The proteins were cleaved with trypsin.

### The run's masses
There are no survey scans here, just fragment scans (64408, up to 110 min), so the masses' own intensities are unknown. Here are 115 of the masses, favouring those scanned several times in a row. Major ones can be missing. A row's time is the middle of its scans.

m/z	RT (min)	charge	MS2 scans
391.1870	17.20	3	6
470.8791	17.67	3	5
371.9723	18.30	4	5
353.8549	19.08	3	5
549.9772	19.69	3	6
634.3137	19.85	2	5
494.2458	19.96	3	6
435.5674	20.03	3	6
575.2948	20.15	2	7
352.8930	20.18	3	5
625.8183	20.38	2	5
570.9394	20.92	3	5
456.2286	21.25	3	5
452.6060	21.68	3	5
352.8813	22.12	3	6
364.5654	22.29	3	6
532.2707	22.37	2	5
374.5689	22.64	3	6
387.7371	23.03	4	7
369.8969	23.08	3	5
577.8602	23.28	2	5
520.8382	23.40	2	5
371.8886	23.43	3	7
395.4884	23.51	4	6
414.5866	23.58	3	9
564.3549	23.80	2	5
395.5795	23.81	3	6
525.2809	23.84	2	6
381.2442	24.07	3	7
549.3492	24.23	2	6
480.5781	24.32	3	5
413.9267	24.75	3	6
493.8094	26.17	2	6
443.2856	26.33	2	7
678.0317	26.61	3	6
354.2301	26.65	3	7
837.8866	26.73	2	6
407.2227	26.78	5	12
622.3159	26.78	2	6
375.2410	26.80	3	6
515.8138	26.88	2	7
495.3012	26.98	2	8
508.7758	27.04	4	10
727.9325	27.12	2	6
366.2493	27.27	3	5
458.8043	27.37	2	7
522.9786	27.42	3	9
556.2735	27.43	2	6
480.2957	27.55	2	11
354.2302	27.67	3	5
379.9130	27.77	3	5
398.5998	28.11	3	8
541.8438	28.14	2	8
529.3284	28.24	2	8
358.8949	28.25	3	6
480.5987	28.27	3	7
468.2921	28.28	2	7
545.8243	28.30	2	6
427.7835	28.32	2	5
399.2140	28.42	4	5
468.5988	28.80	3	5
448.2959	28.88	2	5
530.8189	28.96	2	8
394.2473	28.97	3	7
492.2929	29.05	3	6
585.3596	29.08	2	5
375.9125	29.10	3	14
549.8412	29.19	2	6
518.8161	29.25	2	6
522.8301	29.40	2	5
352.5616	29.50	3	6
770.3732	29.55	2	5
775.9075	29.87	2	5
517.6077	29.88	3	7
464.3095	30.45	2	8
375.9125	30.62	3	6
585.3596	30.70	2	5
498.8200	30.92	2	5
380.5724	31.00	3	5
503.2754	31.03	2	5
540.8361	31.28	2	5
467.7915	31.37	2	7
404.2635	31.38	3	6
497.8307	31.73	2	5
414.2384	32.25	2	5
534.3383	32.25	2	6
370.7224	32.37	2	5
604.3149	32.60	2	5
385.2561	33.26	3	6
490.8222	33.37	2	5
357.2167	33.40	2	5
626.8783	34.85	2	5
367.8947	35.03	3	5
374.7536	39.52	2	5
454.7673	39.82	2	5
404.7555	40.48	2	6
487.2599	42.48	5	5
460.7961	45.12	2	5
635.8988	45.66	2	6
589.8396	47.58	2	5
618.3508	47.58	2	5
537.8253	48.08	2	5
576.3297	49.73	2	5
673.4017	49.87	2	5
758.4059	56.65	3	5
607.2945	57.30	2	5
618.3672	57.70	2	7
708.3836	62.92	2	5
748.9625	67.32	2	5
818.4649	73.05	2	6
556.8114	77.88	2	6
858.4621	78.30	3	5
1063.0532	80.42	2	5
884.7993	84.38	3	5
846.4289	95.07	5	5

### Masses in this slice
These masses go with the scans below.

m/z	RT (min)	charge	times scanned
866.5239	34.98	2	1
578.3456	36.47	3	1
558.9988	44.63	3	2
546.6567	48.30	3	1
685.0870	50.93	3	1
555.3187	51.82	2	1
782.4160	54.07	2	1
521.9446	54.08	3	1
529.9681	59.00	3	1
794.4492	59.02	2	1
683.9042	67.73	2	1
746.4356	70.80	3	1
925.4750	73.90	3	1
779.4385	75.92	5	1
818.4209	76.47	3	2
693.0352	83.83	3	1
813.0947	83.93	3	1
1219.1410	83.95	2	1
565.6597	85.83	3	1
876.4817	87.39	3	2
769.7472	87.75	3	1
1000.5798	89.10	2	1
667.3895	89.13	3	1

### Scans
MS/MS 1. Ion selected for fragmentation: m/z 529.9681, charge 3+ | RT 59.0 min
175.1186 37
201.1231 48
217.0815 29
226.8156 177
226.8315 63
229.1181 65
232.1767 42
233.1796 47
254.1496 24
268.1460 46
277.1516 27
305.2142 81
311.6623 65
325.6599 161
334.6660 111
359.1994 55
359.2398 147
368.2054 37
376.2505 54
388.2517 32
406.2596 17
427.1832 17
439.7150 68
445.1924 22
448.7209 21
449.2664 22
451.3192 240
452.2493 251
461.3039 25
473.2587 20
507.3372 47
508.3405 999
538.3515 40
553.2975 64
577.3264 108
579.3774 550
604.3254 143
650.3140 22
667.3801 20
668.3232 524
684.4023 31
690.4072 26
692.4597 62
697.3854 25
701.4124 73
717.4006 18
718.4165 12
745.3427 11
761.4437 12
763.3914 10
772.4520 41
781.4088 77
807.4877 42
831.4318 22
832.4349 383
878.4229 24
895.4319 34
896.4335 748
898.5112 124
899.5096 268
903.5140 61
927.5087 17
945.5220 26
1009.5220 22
Assigned peaks:
mz,ion
201.1231,DL-CO internal
217.0815,TD internal
229.1181,DL internal
305.2142,whole tag
445.1924,TDLD internal
451.3192,y1
452.2493,b1
508.3405,y2
553.2975,b2
579.3774,y3
604.3254,b3-CH4SO
650.3140,b3-H2O
668.3232,b3
692.4597,y4
763.3914,b4-H2O
781.4088,b4
807.4877,y5
832.4349,b5-CH4SO
878.4229,b5-H2O
896.4335,b5
945.5220,b6-CH4SO
1009.5220,b6
Best hit: (tmtpro)-M(ox)TDLDLAGK(tmtpro)
Confidence in the match: confident

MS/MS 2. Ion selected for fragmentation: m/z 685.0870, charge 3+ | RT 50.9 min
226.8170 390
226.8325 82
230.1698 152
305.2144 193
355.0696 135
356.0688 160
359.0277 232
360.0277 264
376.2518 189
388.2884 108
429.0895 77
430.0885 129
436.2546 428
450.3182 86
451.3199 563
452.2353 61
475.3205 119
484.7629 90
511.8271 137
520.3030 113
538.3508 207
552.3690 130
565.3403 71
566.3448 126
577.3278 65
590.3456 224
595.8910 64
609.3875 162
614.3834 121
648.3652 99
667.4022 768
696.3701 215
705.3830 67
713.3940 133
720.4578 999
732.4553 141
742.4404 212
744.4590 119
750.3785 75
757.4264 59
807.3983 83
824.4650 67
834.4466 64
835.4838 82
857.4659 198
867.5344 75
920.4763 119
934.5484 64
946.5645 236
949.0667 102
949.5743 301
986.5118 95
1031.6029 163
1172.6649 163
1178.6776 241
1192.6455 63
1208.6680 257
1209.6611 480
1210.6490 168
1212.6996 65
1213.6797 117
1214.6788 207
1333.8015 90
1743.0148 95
Assigned peaks:
mz,ion
305.2144,whole tag
376.2518,b1
451.3199,y1
475.3205,b2
511.8271,b4 2+
552.3690,y2
590.3456,b3
667.4022,b7 2+
720.4578,y4
732.4553,y8 2+
742.4404,b9-H2O 2+
744.4590,VDK(tmtpro)P internal
835.4838,y5
934.5484,y6
1031.6029,y7
1333.8015,b7
Best hit: (tmtpro)-AVDK(tmtpro)PVDPATK(tmtpro)
Confidence in the match: confident

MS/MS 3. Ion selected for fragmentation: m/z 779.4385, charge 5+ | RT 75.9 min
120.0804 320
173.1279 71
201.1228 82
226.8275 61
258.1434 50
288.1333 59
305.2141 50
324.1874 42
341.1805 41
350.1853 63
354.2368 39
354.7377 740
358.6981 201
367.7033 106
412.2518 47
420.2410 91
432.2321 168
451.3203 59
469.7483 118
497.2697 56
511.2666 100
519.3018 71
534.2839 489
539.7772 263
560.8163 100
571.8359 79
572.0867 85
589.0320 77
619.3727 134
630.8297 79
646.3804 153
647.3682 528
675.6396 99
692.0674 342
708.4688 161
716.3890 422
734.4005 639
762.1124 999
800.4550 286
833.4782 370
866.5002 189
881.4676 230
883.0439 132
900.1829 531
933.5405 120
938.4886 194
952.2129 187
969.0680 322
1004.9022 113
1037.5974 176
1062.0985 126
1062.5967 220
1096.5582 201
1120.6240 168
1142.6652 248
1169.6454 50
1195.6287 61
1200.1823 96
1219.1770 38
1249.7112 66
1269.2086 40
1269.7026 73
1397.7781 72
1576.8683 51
Assigned peaks:
mz,ion
120.0804,Imm-F
173.1279,IS-CO internal
201.1228,IS internal
258.1434,TGV internal
305.2141,whole tag
354.7377,y3 2+
412.2518,y4 2+
420.2410,b1
451.3203,y1
534.2839,b2
560.8163,y7 2+
589.0320,y10 3+
619.3727,a3
646.3804,y12 3+
647.3682,b3
692.0674,y13 3+
708.4688,y3
716.3890,b4-H2O
734.4005,b4
762.1124,y15 3+
800.4550,y16 3+
833.4782,y17 3+
866.5002,y18 3+
881.4676,b5
883.0439,y10 2+
900.1829,y19 3+
938.4886,b6
952.2129,y21 3+
969.0680,y12 2+
1004.9022,y23 3+
1037.5974,y13 2+
1096.5582,b8
1120.6240,y7
1142.6652,y15 2+
1195.6287,b9
1200.1823,y16 2+
1249.7112,y17 2+
Best hit: (tmtpro)-DNISFGTGVTVVDPLHGDIVK(tmtpro)PAEDTRK(tmtpro)
Confidence in the match: confident

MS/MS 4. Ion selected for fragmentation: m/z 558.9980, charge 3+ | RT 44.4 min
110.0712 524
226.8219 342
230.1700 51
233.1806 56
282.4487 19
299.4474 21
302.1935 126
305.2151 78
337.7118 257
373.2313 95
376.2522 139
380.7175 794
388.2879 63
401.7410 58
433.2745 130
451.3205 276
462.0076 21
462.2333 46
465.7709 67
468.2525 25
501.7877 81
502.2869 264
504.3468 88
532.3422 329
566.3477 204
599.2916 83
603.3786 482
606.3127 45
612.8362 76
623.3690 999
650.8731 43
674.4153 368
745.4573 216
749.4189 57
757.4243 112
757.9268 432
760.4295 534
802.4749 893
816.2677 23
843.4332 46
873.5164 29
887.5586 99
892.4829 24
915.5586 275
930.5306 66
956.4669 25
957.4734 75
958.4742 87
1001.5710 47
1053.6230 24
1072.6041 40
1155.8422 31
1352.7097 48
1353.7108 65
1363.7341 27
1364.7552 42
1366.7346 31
Assigned peaks:
mz,ion
110.0712,Imm-H
305.2151,whole tag
376.2522,b1
380.7175,y4 2+
433.2745,b2
451.3205,y1
465.7709,y6 2+
504.3468,a3
532.3422,b3
566.3477,y2
603.3786,b4
612.8362,b11 2+
623.3690,y3
674.4153,b5
745.4573,b6
760.4295,y4
802.4749,b7
873.5164,y5
887.5586,a8
915.5586,b8
930.5306,y6
1001.5710,y7
1072.6041,y8
Best hit: (tmtpro)-AGVAAAGIHGDK(tmtpro)
Confidence in the match: confident

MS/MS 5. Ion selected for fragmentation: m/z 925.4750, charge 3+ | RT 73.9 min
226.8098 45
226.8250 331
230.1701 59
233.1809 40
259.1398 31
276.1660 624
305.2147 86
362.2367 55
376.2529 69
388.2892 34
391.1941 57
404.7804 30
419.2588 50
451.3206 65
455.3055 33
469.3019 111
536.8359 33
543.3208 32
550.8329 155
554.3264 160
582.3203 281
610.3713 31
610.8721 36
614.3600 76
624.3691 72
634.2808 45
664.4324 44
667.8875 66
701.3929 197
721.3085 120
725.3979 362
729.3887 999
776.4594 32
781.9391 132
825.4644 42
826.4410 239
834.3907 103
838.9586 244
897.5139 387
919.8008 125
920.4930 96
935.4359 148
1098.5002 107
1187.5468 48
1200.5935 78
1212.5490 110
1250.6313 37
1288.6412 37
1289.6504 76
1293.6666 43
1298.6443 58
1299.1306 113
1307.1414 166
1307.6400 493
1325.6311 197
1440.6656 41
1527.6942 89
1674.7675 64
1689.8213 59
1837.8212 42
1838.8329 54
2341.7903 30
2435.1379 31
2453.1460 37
Assigned peaks:
mz,ion
259.1398,y2-NH3
276.1660,y2
305.2147,whole tag
376.2529,b1
391.1941,y3
404.7804,b2 2+
469.3019,b3 2+
550.8329,b4 2+
624.3691,b5 2+
634.2808,y5
667.8875,b6 2+
721.3085,y6
725.3979,b7 2+
781.9391,b8 2+
834.3907,y7
838.9586,b9 2+
919.8008,parent-NH3 3+
920.4930,b10 2+
935.4359,y8
1098.5002,y9
1212.5490,y10
1307.6400,y11-H2O
1325.6311,y11
1440.6656,y12
1527.6942,y13
1674.7675,y14
1837.8212,y15
1838.8329,y15 13C
Best hit: (tmtpro)-AK(tmtpro)EYFSDLNYTLSNEDTR
Confidence in the match: confident

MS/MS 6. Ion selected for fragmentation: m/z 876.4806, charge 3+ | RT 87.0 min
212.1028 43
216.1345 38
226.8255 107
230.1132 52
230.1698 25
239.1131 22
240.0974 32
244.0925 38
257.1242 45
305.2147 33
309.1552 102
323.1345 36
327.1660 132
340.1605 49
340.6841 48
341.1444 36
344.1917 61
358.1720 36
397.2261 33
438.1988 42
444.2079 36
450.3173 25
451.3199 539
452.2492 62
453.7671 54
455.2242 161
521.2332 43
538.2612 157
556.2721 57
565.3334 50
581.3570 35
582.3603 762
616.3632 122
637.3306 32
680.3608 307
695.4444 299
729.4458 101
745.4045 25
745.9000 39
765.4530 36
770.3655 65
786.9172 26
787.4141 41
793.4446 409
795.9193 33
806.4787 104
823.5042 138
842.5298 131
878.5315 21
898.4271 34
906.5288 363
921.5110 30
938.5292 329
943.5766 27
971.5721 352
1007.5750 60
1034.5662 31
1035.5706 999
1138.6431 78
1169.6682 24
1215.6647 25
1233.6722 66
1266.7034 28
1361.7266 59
Assigned peaks:
mz,ion
212.1028,TQ-H2O internal
230.1132,TQ internal
244.0925,DQ internal
257.1242,QQ internal
305.2147,whole tag
309.1552,PTQ-H2O internal
327.1660,PTQ internal
340.1605,TQQ-H2O internal
358.1720,TQQ internal
444.2079,QTVD internal
451.3199,y1
452.2492,b1
455.2242,PTQQ internal
556.2721,PTQQT internal
565.3334,b2
582.3603,y2
616.3632,b3-CH4SO
680.3608,b3
695.4444,y3
729.4458,b4-CH4SO
765.4530,a4
793.4446,b4
806.4787,y4-NH3
823.5042,y4
842.5298,b5-CH4SO
878.5315,a5
906.5288,b5
921.5110,y5-NH3
938.5292,y5
971.5721,b6-CH4SO
1007.5750,a6
1035.5706,b6
1138.6431,y7
1169.6682,b8-CH4SO
1215.6647,b8-H2O
1233.6722,b8
1266.7034,y8
1361.7266,b9
Best hit: (tmtpro)-M(ox)LDILEPTQQTVDQLMK(tmtpro)
Confidence in the match: confident

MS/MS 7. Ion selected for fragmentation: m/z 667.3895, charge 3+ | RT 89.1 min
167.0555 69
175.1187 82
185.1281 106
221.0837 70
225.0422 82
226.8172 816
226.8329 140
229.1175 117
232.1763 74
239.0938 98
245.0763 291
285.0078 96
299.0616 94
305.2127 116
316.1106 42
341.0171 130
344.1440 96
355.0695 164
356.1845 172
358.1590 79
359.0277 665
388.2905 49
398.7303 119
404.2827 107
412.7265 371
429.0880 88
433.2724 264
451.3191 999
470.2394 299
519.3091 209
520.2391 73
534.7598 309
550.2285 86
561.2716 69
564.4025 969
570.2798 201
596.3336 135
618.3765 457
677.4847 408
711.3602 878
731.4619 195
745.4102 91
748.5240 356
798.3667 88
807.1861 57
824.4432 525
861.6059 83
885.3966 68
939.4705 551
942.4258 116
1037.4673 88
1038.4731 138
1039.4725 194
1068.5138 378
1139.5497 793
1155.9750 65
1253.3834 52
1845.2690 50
Assigned peaks:
mz,ion
185.1281,AI internal
229.1175,DI internal
245.0763,N(deam)E internal
305.2127,whole tag
316.1106,N(deam)EA internal
344.1440,DIN(deam) internal
358.1590,IN(deam)E internal
433.2724,b1
451.3191,y1
564.4025,y2
596.3336,b2
677.4847,y3
711.3602,b3
748.5240,y4
824.4432,b4
861.6059,y5
939.4705,b5
1068.5138,b6
1139.5497,b7
Best hit: (tmtpro)-QYDIN(deam)EAIALLK(tmtpro)
Confidence in the match: confident

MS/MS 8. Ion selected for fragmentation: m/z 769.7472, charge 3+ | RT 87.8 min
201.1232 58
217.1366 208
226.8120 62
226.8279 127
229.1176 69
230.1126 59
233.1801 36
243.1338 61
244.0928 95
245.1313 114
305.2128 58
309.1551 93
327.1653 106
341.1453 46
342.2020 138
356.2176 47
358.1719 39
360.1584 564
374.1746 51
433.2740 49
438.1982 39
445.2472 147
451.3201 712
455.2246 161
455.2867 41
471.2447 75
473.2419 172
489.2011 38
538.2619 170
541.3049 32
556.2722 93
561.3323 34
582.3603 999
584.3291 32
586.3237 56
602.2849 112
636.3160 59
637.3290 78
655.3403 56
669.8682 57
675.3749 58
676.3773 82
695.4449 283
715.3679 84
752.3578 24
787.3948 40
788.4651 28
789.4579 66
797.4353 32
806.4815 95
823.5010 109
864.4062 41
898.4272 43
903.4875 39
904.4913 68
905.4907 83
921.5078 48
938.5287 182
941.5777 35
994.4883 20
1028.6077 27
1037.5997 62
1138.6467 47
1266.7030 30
Against scan 6, this peptide measures about 320.20 Da lighter. The peaks in common include that scan's y1, y2, y3, y4, y5, y7 and y8. Shifted by that mass: scan 6's b2 to 245.1313, b3 to 360.1584, b4 to 473.2419, b5 to 586.3237, b6 to 715.3679.
Assigned peaks:
mz,ion
201.1232,TV internal
217.1366,a2
229.1176,LD internal
230.1126,TQ internal
243.1338,LE internal
244.0928,DQ internal
245.1313,b2
305.2128,whole tag
309.1551,PTQ-H2O internal
327.1653,PTQ internal
342.2020,LDI internal
356.2176,ILE internal
358.1719,TQQ internal
360.1584,b3
445.2472,a4
451.3201,y1
455.2246,PTQQ internal
455.2867,LDIL internal
471.2447,DILE internal
473.2419,b4
556.2722,PTQQT internal
582.3603,y2
586.3237,b5
655.3403,PTQQTV internal
695.4449,y3
715.3679,b6
806.4815,y4-NH3
823.5010,y4
921.5078,y5-NH3
938.5287,y5
1037.5997,y6
1138.6467,y7
1266.7030,y8
Best hit: MLDILEPTQQTVDQLMK(tmtpro)
Confidence in the match: confident

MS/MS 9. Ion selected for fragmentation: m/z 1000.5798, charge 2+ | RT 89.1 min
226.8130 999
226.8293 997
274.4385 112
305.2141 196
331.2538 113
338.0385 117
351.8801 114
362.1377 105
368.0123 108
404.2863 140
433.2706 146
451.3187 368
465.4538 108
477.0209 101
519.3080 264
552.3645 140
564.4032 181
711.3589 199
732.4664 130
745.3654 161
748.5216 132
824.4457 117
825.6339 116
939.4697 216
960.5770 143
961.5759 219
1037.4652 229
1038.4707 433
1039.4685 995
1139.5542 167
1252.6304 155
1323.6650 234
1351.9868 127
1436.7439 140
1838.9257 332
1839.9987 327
Same neutral mass as scan 7, in a different charge state and at about the same time. Shared peaks include that scan's b1, b3, b4, b5, b7, y1, y2 and y4.
Assigned peaks:
mz,ion
305.2141,whole tag
433.2706,b1
451.3187,y1
564.4032,y2
711.3589,b3
748.5216,y4
824.4457,b4
939.4697,b5
1139.5542,b7
1252.6304,b8
1323.6650,b9
1436.7439,b10
Best hit: (tmtpro)-QYDIN(deam)EAIALLK(tmtpro)
Confidence in the match: confident

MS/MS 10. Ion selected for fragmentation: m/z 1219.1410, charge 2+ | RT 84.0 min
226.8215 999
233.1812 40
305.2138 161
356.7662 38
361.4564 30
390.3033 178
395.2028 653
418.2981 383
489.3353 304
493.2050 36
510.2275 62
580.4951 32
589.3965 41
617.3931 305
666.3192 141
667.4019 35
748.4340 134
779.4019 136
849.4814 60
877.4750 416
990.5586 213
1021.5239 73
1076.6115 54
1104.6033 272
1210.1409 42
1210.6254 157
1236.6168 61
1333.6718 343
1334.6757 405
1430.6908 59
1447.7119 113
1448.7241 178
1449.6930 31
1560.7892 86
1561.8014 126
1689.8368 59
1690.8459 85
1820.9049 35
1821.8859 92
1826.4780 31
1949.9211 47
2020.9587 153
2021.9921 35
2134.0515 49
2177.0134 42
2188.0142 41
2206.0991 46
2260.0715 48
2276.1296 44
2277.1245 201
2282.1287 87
Assigned peaks:
mz,ion
305.2138,whole tag
390.3033,a1
395.2028,y3
418.2981,b1
489.3353,b2
493.2050,y4-NH3
510.2275,y4
589.3965,a3
617.3931,b3
666.3192,y6
748.4340,b4
779.4019,y7
849.4814,a5
877.4750,b5
990.5586,b6
1021.5239,y9
1076.6115,a7
1104.6033,b7
1210.1409,parent-H2O 2+
1210.6254,parent-NH3 2+
1236.6168,y12
1333.6718,y13
1334.6757,y13 13C
1430.6908,y14-NH3
1447.7119,y14
1448.7241,y14 13C
1560.7892,y15
1561.8014,y15 13C
1689.8368,y16
1690.8459,y16 13C
Best hit: (tmtpro)-LAQMEINPGGTLELGVDYGR
Confidence in the match: confident

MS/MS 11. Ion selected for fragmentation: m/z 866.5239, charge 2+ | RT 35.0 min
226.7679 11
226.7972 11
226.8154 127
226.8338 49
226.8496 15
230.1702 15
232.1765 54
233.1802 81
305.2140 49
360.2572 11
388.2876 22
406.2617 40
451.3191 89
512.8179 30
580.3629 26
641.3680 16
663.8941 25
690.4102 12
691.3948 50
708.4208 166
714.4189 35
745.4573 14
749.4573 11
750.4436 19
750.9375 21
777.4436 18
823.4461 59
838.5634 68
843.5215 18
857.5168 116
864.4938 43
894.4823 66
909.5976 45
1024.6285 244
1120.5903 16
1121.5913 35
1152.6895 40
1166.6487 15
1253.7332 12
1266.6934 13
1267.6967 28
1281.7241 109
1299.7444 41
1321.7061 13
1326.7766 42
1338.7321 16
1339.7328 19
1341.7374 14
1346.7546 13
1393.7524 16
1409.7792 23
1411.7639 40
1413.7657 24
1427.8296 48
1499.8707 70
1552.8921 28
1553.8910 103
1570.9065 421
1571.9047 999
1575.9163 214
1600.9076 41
Assigned peaks:
mz,ion
305.2140,whole tag
406.2617,b1
451.3191,y1
512.8179,b4 2+
580.3629,y2
641.3680,b6 2+
663.8941,y6 2+
690.4102,y3-H2O
691.3948,y3-NH3
708.4208,y3
823.4461,y4
838.5634,b2
857.5168,parent-H2O 2+
894.4823,y5
909.5976,b3
1024.6285,b4
1152.6895,b5
1253.7332,a6
1281.7241,b6
1326.7766,y6
Best hit: (tmtpro)-TK(tmtpro)ADQEK(tmtpro)
Confidence in the match: confident

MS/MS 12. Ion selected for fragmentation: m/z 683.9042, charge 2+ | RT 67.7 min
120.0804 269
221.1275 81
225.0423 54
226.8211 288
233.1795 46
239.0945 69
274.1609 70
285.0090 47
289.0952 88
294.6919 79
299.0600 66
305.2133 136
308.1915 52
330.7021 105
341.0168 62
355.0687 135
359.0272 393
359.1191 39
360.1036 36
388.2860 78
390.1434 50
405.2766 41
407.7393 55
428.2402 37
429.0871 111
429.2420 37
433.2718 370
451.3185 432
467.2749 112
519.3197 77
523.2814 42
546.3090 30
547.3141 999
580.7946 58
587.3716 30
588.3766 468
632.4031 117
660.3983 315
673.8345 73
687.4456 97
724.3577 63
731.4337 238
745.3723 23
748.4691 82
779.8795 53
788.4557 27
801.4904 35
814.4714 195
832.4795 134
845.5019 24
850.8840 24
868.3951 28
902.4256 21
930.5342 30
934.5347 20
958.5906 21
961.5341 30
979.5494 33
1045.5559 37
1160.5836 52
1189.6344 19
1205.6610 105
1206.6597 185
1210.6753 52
Assigned peaks:
mz,ion
305.2133,whole tag
405.2766,a1
433.2718,b1
748.4691,y6
845.5019,b5
934.5347,y8
958.5906,b6
Best hit: (tmtpro)-QADLILYAR
Confidence in the match: probable

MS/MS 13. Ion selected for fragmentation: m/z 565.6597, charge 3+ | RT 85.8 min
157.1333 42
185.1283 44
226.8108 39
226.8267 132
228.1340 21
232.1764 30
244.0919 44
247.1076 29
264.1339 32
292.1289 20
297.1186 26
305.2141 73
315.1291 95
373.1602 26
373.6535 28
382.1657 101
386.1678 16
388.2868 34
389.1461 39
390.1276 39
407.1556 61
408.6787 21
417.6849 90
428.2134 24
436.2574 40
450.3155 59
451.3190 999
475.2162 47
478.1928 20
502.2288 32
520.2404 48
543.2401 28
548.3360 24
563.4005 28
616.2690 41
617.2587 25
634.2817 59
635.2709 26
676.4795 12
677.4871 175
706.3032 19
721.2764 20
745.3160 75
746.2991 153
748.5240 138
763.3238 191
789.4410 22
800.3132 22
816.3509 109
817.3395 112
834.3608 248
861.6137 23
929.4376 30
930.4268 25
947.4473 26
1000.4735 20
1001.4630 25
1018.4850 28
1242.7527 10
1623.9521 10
Against scan 9, the neutral mass is about 305.19 Da lighter. Shared peaks include that scan's y1 and y4. Shifted by that mass: that scan's b5 to 634.2817, b7 to 834.3608, b8 to 947.4473, b9 to 1018.4850.
Assigned peaks:
mz,ion
157.1333,AI-CO internal
185.1283,AI internal
228.1340,IN internal
244.0919,NE internal
264.1339,a2
292.1289,b2
297.1186,NEA-H2O internal
305.2141,whole tag
315.1291,NEA internal
389.1461,b3-H2O
390.1276,b3-NH3
407.1556,b3
428.2134,INEA internal
451.3190,y1
502.2288,b4-H2O
520.2404,b4
616.2690,b5-H2O
617.2587,b5-NH3
634.2817,b5
677.4871,y3
745.3160,b6-H2O
746.2991,b6-NH3
748.5240,y4
763.3238,b6
816.3509,b7-H2O
817.3395,b7-NH3
834.3608,b7
861.6137,y5
929.4376,b8-H2O
930.4268,b8-NH3
947.4473,b8
1000.4735,b9-H2O
1001.4630,b9-NH3
1018.4850,b9
Best hit: QYDINEAIALLK(tmtpro)
Confidence in the match: confident

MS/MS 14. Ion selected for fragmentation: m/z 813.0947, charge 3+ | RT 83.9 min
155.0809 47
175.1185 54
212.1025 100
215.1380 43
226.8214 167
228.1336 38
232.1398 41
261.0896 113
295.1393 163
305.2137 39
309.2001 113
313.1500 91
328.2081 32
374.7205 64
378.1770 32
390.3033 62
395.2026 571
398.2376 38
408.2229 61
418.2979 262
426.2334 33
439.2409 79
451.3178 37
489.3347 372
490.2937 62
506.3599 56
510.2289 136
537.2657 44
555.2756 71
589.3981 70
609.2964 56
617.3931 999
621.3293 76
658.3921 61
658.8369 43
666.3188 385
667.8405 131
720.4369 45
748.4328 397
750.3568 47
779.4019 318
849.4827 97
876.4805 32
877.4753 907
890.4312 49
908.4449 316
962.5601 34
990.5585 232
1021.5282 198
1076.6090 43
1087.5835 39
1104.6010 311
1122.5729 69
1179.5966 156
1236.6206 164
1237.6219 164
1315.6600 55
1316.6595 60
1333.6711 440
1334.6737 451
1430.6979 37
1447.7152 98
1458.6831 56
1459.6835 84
The same neutral mass as scan 10, at another charge and at about the same time. The peaks in common include scan 10's y3, y4, y6, y7, y9, y12, y13 and y14.
Assigned peaks:
mz,ion
155.0809,PG internal
175.1185,y1
212.1025,NP internal
215.1380,TL internal
228.1336,IN internal
232.1398,y2
261.0896,ME internal
305.2137,whole tag
313.1500,PGGT internal
378.1770,y3-NH3
390.3033,a1
395.2026,y3
418.2979,b1
426.2334,PGGTL internal
489.3347,b2
510.2289,y4
555.2756,PGGTLE internal
589.3981,a3
609.2964,y5
617.3931,b3
666.3188,y6
720.4369,a4
748.4328,b4
779.4019,y7
849.4827,a5
877.4753,b5
890.4312,y8-H2O
908.4449,y8
962.5601,a6
990.5585,b6
1021.5282,y9
1076.6090,a7
1087.5835,b7-NH3
1104.6010,b7
1122.5729,y10
1179.5966,y11
1236.6206,y12
1237.6219,y12 13C
1315.6600,y13-H2O
1316.6595,y13-H2O 13C
1333.6711,y13
1334.6737,y13 13C
1430.6979,y14-NH3
1447.7152,y14
Best hit: (tmtpro)-LAQMEINPGGTLELGVDYGR
Confidence in the match: confident

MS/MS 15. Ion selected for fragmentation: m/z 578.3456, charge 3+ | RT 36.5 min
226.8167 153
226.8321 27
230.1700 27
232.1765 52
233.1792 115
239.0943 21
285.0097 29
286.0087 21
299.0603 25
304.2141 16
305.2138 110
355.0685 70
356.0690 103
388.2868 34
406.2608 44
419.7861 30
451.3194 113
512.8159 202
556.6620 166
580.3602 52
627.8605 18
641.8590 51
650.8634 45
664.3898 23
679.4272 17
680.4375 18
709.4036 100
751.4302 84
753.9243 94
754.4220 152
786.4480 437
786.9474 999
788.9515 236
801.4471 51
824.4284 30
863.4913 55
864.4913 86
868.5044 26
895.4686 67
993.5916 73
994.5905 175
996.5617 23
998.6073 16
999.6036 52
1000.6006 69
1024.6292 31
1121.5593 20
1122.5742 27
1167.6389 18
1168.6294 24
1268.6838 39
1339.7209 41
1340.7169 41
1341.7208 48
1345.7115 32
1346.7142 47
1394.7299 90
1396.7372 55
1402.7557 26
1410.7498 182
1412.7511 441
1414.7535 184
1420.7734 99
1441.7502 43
Against scan 11, the neutral mass is about 0.98 Da heavier. The peaks in common include that scan's b1, b4, b4 2+, y1 and y2. Shifted by that mass, divided by the ion's charge: that scan's b6 2+ to 641.8590, y3 to 709.4036, y4 to 824.4284, y5 to 895.4686, y6 2+ to 664.3898.
Assigned peaks:
mz,ion
305.2138,whole tag
406.2608,b1
419.7861,b2 2+
451.3194,y1
512.8159,b4 2+
580.3602,y2
641.8590,b6 2+
664.3898,y6 2+
709.4036,y3
824.4284,y4
895.4686,y5
1024.6292,b4
Best hit: (tmtpro)-TK(tmtpro)ADQ(deam)EK(tmtpro)
Confidence in the match: probable

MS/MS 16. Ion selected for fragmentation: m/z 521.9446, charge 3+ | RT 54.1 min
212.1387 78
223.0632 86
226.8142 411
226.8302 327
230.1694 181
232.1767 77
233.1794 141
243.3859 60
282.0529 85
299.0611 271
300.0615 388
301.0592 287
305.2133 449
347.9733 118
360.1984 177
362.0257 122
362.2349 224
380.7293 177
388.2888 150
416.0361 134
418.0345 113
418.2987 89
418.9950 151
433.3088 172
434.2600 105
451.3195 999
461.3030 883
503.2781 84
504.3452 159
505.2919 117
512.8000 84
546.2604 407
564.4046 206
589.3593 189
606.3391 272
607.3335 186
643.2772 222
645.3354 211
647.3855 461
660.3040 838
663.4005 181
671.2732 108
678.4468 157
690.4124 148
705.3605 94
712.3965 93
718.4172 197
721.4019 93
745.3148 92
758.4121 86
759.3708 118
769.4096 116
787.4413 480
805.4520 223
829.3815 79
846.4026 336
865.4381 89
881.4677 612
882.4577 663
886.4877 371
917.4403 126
Assigned peaks:
mz,ion
305.2133,whole tag
360.1984,y3
362.2349,b1
433.3088,a2
461.3030,b2
546.2604,y5
643.2772,y6-NH3
647.3855,b3
660.3040,y6
718.4172,b4
759.3708,y7
787.4413,b5-H2O
805.4520,b5
829.3815,y8-NH3
846.4026,y8
917.4403,y9
Best hit: (tmtpro)-GVWASVNGEGQR
Confidence in the match: confident

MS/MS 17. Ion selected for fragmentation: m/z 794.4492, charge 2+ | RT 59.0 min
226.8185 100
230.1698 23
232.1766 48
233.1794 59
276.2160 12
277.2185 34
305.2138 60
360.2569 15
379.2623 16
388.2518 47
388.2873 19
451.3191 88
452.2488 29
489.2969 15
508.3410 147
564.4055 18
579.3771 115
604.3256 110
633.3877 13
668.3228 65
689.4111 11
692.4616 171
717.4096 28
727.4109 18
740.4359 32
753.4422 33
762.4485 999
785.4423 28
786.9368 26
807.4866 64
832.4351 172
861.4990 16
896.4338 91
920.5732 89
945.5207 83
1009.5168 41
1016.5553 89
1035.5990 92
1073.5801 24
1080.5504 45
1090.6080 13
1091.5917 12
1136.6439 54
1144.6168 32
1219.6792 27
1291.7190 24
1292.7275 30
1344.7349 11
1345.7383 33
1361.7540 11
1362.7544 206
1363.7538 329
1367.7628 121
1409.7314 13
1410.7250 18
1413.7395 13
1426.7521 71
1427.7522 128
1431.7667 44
The same neutral mass as scan 1, at another charge and at about the same time. Shared peaks include scan 1's b3, b5, b6, y1, y2, y3, y4 and y5.
Assigned peaks:
mz,ion
305.2138,whole tag
451.3191,y1
452.2488,b1
489.2969,b2-CH4SO
508.3410,y2
579.3771,y3
604.3256,b3-CH4SO
668.3228,b3
692.4616,y4
717.4096,b4-CH4SO
762.4485,parent-CH4SO 2+
785.4423,parent-H2O 2+
807.4866,y5
832.4351,b5-CH4SO
896.4338,b5
920.5732,y6
945.5207,b6-CH4SO
1009.5168,b6
1016.5553,b7-CH4SO
1035.5990,y7
1073.5801,b8-CH4SO
1080.5504,b7
1136.6439,y8
Best hit: (tmtpro)-M(ox)TDLDLAGK(tmtpro)
Confidence in the match: confident

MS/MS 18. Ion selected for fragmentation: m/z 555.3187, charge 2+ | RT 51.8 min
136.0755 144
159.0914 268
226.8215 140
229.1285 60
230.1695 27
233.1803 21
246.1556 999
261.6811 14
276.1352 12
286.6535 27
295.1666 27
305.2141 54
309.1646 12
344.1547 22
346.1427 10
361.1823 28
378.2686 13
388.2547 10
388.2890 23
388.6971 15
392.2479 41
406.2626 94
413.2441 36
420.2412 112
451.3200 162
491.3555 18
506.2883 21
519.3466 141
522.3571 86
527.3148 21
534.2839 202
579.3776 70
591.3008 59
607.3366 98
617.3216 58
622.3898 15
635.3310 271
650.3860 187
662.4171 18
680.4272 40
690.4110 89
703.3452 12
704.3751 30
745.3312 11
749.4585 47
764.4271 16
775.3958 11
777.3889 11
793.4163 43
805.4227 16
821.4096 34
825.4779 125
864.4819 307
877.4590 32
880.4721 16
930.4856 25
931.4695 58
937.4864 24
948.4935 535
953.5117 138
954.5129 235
Assigned peaks:
mz,ion
229.1285,y2-NH3
246.1556,y2
305.2141,whole tag
344.1547,y3-NH3
346.1427,MVD internal
361.1823,y3
378.2686,a1
406.2626,b1
491.3555,a2
519.3466,b2
622.3898,a3
650.3860,b3
704.3751,y6
749.4585,b4
864.4819,b5
Best hit: (tmtpro)-TLMVDAR
Confidence in the match: confident

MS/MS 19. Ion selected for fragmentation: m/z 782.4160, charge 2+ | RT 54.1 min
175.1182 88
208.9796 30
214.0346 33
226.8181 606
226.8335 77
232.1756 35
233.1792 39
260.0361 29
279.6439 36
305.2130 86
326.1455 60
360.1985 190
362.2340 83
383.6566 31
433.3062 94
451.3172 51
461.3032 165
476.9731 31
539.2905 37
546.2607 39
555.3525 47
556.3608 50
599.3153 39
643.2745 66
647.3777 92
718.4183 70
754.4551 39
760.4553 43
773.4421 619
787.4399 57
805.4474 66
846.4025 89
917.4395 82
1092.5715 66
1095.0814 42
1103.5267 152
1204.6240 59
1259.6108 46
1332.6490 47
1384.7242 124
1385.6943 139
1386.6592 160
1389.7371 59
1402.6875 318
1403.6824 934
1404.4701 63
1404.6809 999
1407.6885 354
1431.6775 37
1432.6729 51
The same neutral mass as scan 16, in a different charge state and at about the same time. The peaks in common include scan 16's b2, b3, b4, b5, y3, y5, y8 and y9.
Assigned peaks:
mz,ion
175.1182,y1
305.2130,whole tag
360.1985,y3
362.2340,b1
433.3062,a2
461.3032,b2
546.2607,y5
643.2745,y6-NH3
647.3777,b3
718.4183,b4
787.4399,b5-H2O
805.4474,b5
846.4025,y8
917.4395,y9
1103.5267,y10
1204.6240,b9
Best hit: (tmtpro)-GVWASVNGEGQR
Confidence in the match: confident

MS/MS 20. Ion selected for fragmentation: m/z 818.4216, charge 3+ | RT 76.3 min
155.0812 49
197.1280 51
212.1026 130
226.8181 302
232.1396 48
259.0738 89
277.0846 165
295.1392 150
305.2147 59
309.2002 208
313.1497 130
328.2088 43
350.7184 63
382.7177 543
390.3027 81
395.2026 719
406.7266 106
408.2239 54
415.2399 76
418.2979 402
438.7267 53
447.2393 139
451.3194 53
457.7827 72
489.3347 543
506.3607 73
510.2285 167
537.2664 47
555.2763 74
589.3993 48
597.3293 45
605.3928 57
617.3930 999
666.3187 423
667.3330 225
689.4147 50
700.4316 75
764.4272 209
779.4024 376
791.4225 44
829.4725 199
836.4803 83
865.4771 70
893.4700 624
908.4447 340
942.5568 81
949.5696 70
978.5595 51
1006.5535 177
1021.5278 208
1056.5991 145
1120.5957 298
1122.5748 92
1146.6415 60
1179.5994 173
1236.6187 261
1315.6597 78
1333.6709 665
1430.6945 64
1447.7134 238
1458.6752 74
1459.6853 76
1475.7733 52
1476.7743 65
Against scan 10, this peptide measures about 15.98 Da heavier. Shared peaks include scan 10's y3, y4, y6, y7, y9, y12, y13 and y14. Moved by the same mass: scan 10's b4 to 764.4272, b5 to 893.4700, b6 to 1006.5535, b7 to 1120.5957.
Assigned peaks:
mz,ion
155.0812,PG internal
212.1026,NP internal
232.1396,y2
259.0738,M(ox)E-H2O internal
277.0846,M(ox)E internal
305.2147,whole tag
313.1497,PGGT internal
390.3027,a1
395.2026,y3
418.2979,b1
489.3347,b2
510.2285,y4
555.2763,PGGTLE internal
589.3993,a3
617.3930,b3
666.3187,y6
667.3330,y13 2+
700.4316,b4-CH4SO
764.4272,b4
779.4024,y7
829.4725,b5-CH4SO
865.4771,a5
893.4700,b5
908.4447,y8
942.5568,b6-CH4SO
978.5595,a6
1006.5535,b6
1021.5278,y9
1056.5991,b7-CH4SO
1120.5957,b7
1122.5748,y10
1179.5994,y11
1236.6187,y12
1315.6597,y13-H2O
1333.6709,y13
1430.6945,y14-NH3
1447.7134,y14
Best hit: (tmtpro)-LAQM(ox)EINPGGTLELGVDYGR
Confidence in the match: probable

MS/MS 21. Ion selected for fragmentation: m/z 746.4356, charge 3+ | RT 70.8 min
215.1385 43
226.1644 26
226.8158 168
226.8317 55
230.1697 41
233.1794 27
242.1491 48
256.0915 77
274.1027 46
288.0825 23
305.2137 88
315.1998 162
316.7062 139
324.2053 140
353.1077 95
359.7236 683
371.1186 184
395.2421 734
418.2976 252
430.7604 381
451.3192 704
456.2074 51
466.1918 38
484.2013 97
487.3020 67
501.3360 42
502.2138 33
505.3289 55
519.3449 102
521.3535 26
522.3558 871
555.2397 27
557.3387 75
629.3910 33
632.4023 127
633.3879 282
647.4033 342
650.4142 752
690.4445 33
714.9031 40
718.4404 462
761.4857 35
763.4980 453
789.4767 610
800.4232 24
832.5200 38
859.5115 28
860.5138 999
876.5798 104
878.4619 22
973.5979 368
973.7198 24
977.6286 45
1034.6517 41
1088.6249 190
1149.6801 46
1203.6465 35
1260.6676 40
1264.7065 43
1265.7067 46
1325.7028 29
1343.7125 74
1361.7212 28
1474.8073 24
Assigned peaks:
mz,ion
215.1385,TL internal
226.1644,y1 2+
242.1491,IQ internal
256.0915,N(deam)GT-H2O internal
274.1027,N(deam)GT internal
288.0825,DN(deam)G internal
305.2137,whole tag
418.2976,b1
451.3192,y1
501.3360,b2-H2O
505.3289,y2-NH3
519.3449,b2
522.3558,y2
629.3910,b3-H2O
632.4023,y3-H2O
633.3879,y3-NH3
647.4033,b3
650.4142,y3
690.4445,a4
718.4404,b4
761.4857,a5
763.4980,y4
789.4767,b5
832.5200,a6
860.5138,b6
876.5798,y5
973.5979,b7
977.6286,y6
1034.6517,y7
1088.6249,b8
1149.6801,y8
1203.6465,b9
1260.6676,b10
1264.7065,y9
1265.7067,y9 13C
1343.7125,b11-H2O
1361.7212,b11
1474.8073,b12
Best hit: (tmtpro)-ITQAAAIDN(deam)GTLIQAK(tmtpro)
Confidence in the match: confident

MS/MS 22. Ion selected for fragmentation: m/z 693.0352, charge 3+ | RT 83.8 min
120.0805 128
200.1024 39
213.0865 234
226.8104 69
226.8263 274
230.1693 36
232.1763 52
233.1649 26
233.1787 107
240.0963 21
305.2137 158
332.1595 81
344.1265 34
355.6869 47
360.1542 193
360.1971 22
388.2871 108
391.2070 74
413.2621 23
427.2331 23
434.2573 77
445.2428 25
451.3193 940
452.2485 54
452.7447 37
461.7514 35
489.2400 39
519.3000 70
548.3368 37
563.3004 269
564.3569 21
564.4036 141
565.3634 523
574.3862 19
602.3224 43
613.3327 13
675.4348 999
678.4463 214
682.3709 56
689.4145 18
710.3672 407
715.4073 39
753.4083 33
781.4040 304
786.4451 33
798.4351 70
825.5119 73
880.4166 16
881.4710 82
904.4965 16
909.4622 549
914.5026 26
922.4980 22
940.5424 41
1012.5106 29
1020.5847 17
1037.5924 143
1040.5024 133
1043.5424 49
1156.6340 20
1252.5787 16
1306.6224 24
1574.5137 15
Assigned peaks:
mz,ion
120.0805,Imm-F
200.1024,AQ internal
213.0865,PD internal
305.2137,whole tag
344.1265,MPD internal
360.1542,PDF internal
413.2621,y4 2+
434.2573,b1
451.3193,y1
519.3000,y6 2+
548.3368,y2-NH3
563.3004,b2
565.3634,y2
678.4463,y3
682.3709,a3
710.3672,b3
753.4083,a4
781.4040,b4
825.5119,y4
881.4710,a5
909.4622,b5
940.5424,y5
1012.5106,a6
1037.5924,y6
1040.5024,b6
1252.5787,b8
Best hit: (tmtpro)-EEFAQMPDFLNK(tmtpro)
Confidence in the match: confident
Probably mixed in: (tmtpro)-M(ox)LQQTIEQALLEQGR, 3+, precursor 693.38. Ions: y3 360.1971, y4 489.2400, y5 602.3224, y6 715.4073, y7 786.4451, y8 914.5026, b5 922.4980, y9 1043.5424, y10 1156.6340

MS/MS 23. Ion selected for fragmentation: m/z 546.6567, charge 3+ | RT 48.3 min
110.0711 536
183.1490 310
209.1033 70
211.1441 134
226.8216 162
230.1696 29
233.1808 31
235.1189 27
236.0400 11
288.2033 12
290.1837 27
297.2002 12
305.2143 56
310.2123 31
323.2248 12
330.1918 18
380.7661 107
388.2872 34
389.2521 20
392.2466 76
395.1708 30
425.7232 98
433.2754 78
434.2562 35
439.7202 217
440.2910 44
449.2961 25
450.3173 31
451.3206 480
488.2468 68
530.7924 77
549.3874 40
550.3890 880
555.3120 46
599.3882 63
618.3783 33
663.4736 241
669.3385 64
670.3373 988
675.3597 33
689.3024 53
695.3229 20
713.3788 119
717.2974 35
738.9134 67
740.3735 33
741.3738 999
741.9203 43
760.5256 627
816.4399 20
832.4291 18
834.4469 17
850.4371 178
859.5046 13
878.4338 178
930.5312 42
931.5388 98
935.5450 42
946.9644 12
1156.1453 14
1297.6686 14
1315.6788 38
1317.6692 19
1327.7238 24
Assigned peaks:
mz,ion
110.0711,Imm-H
183.1490,PI-CO internal
209.1033,AH internal
211.1441,PI internal
235.1189,HP internal
305.2143,whole tag
310.2123,PIV internal
380.7661,y4 2+
392.2466,b1
439.7202,b5 2+
449.2961,y5 2+
451.3206,y1
488.2468,b6 2+
550.3890,y2
555.3120,b2
663.4736,y3
670.3373,b3
713.3788,a4
741.3738,b4
760.5256,y4
850.4371,a5
878.4338,b5
Best hit: (tmtpro)-SYDAHPIVK(tmtpro)
Confidence in the match: possible
Alternatives: (tmtpro)-SYDAHPLVK(tmtpro) (possible)

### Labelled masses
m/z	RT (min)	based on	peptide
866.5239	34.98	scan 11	(tmtpro)-TK(tmtpro)ADQEK(tmtpro)
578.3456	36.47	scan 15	(tmtpro)-TK(tmtpro)ADQ(deam)EK(tmtpro)
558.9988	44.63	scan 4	(tmtpro)-AGVAAAGIHGDK(tmtpro)
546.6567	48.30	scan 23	(tmtpro)-SYDAHPIVK(tmtpro) (I or L uncertain)
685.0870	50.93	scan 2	(tmtpro)-AVDK(tmtpro)PVDPATK(tmtpro)
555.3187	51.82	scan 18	(tmtpro)-TLMVDAR
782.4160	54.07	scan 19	(tmtpro)-GVWASVNGEGQR
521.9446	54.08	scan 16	(tmtpro)-GVWASVNGEGQR
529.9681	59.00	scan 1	(tmtpro)-M(ox)TDLDLAGK(tmtpro)
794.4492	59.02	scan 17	(tmtpro)-M(ox)TDLDLAGK(tmtpro)
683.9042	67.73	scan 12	(tmtpro)-QADLILYAR
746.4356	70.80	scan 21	(tmtpro)-ITQAAAIDN(deam)GTLIQAK(tmtpro)
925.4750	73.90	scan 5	(tmtpro)-AK(tmtpro)EYFSDLNYTLSNEDTR
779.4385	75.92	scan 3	(tmtpro)-DNISFGTGVTVVDPLHGDIVK(tmtpro)PAEDTRK(tmtpro)
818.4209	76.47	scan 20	(tmtpro)-LAQM(ox)EINPGGTLELGVDYGR
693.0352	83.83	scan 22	(tmtpro)-EEFAQMPDFLNK(tmtpro)
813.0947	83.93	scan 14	(tmtpro)-LAQMEINPGGTLELGVDYGR
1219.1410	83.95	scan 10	(tmtpro)-LAQMEINPGGTLELGVDYGR
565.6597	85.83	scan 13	QYDINEAIALLK(tmtpro)
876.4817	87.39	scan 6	(tmtpro)-M(ox)LDILEPTQQTVDQLMK(tmtpro)
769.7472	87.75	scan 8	MLDILEPTQQTVDQLMK(tmtpro)
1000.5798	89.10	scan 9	(tmtpro)-QYDIN(deam)EAIALLK(tmtpro)
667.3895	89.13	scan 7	(tmtpro)-QYDIN(deam)EAIALLK(tmtpro)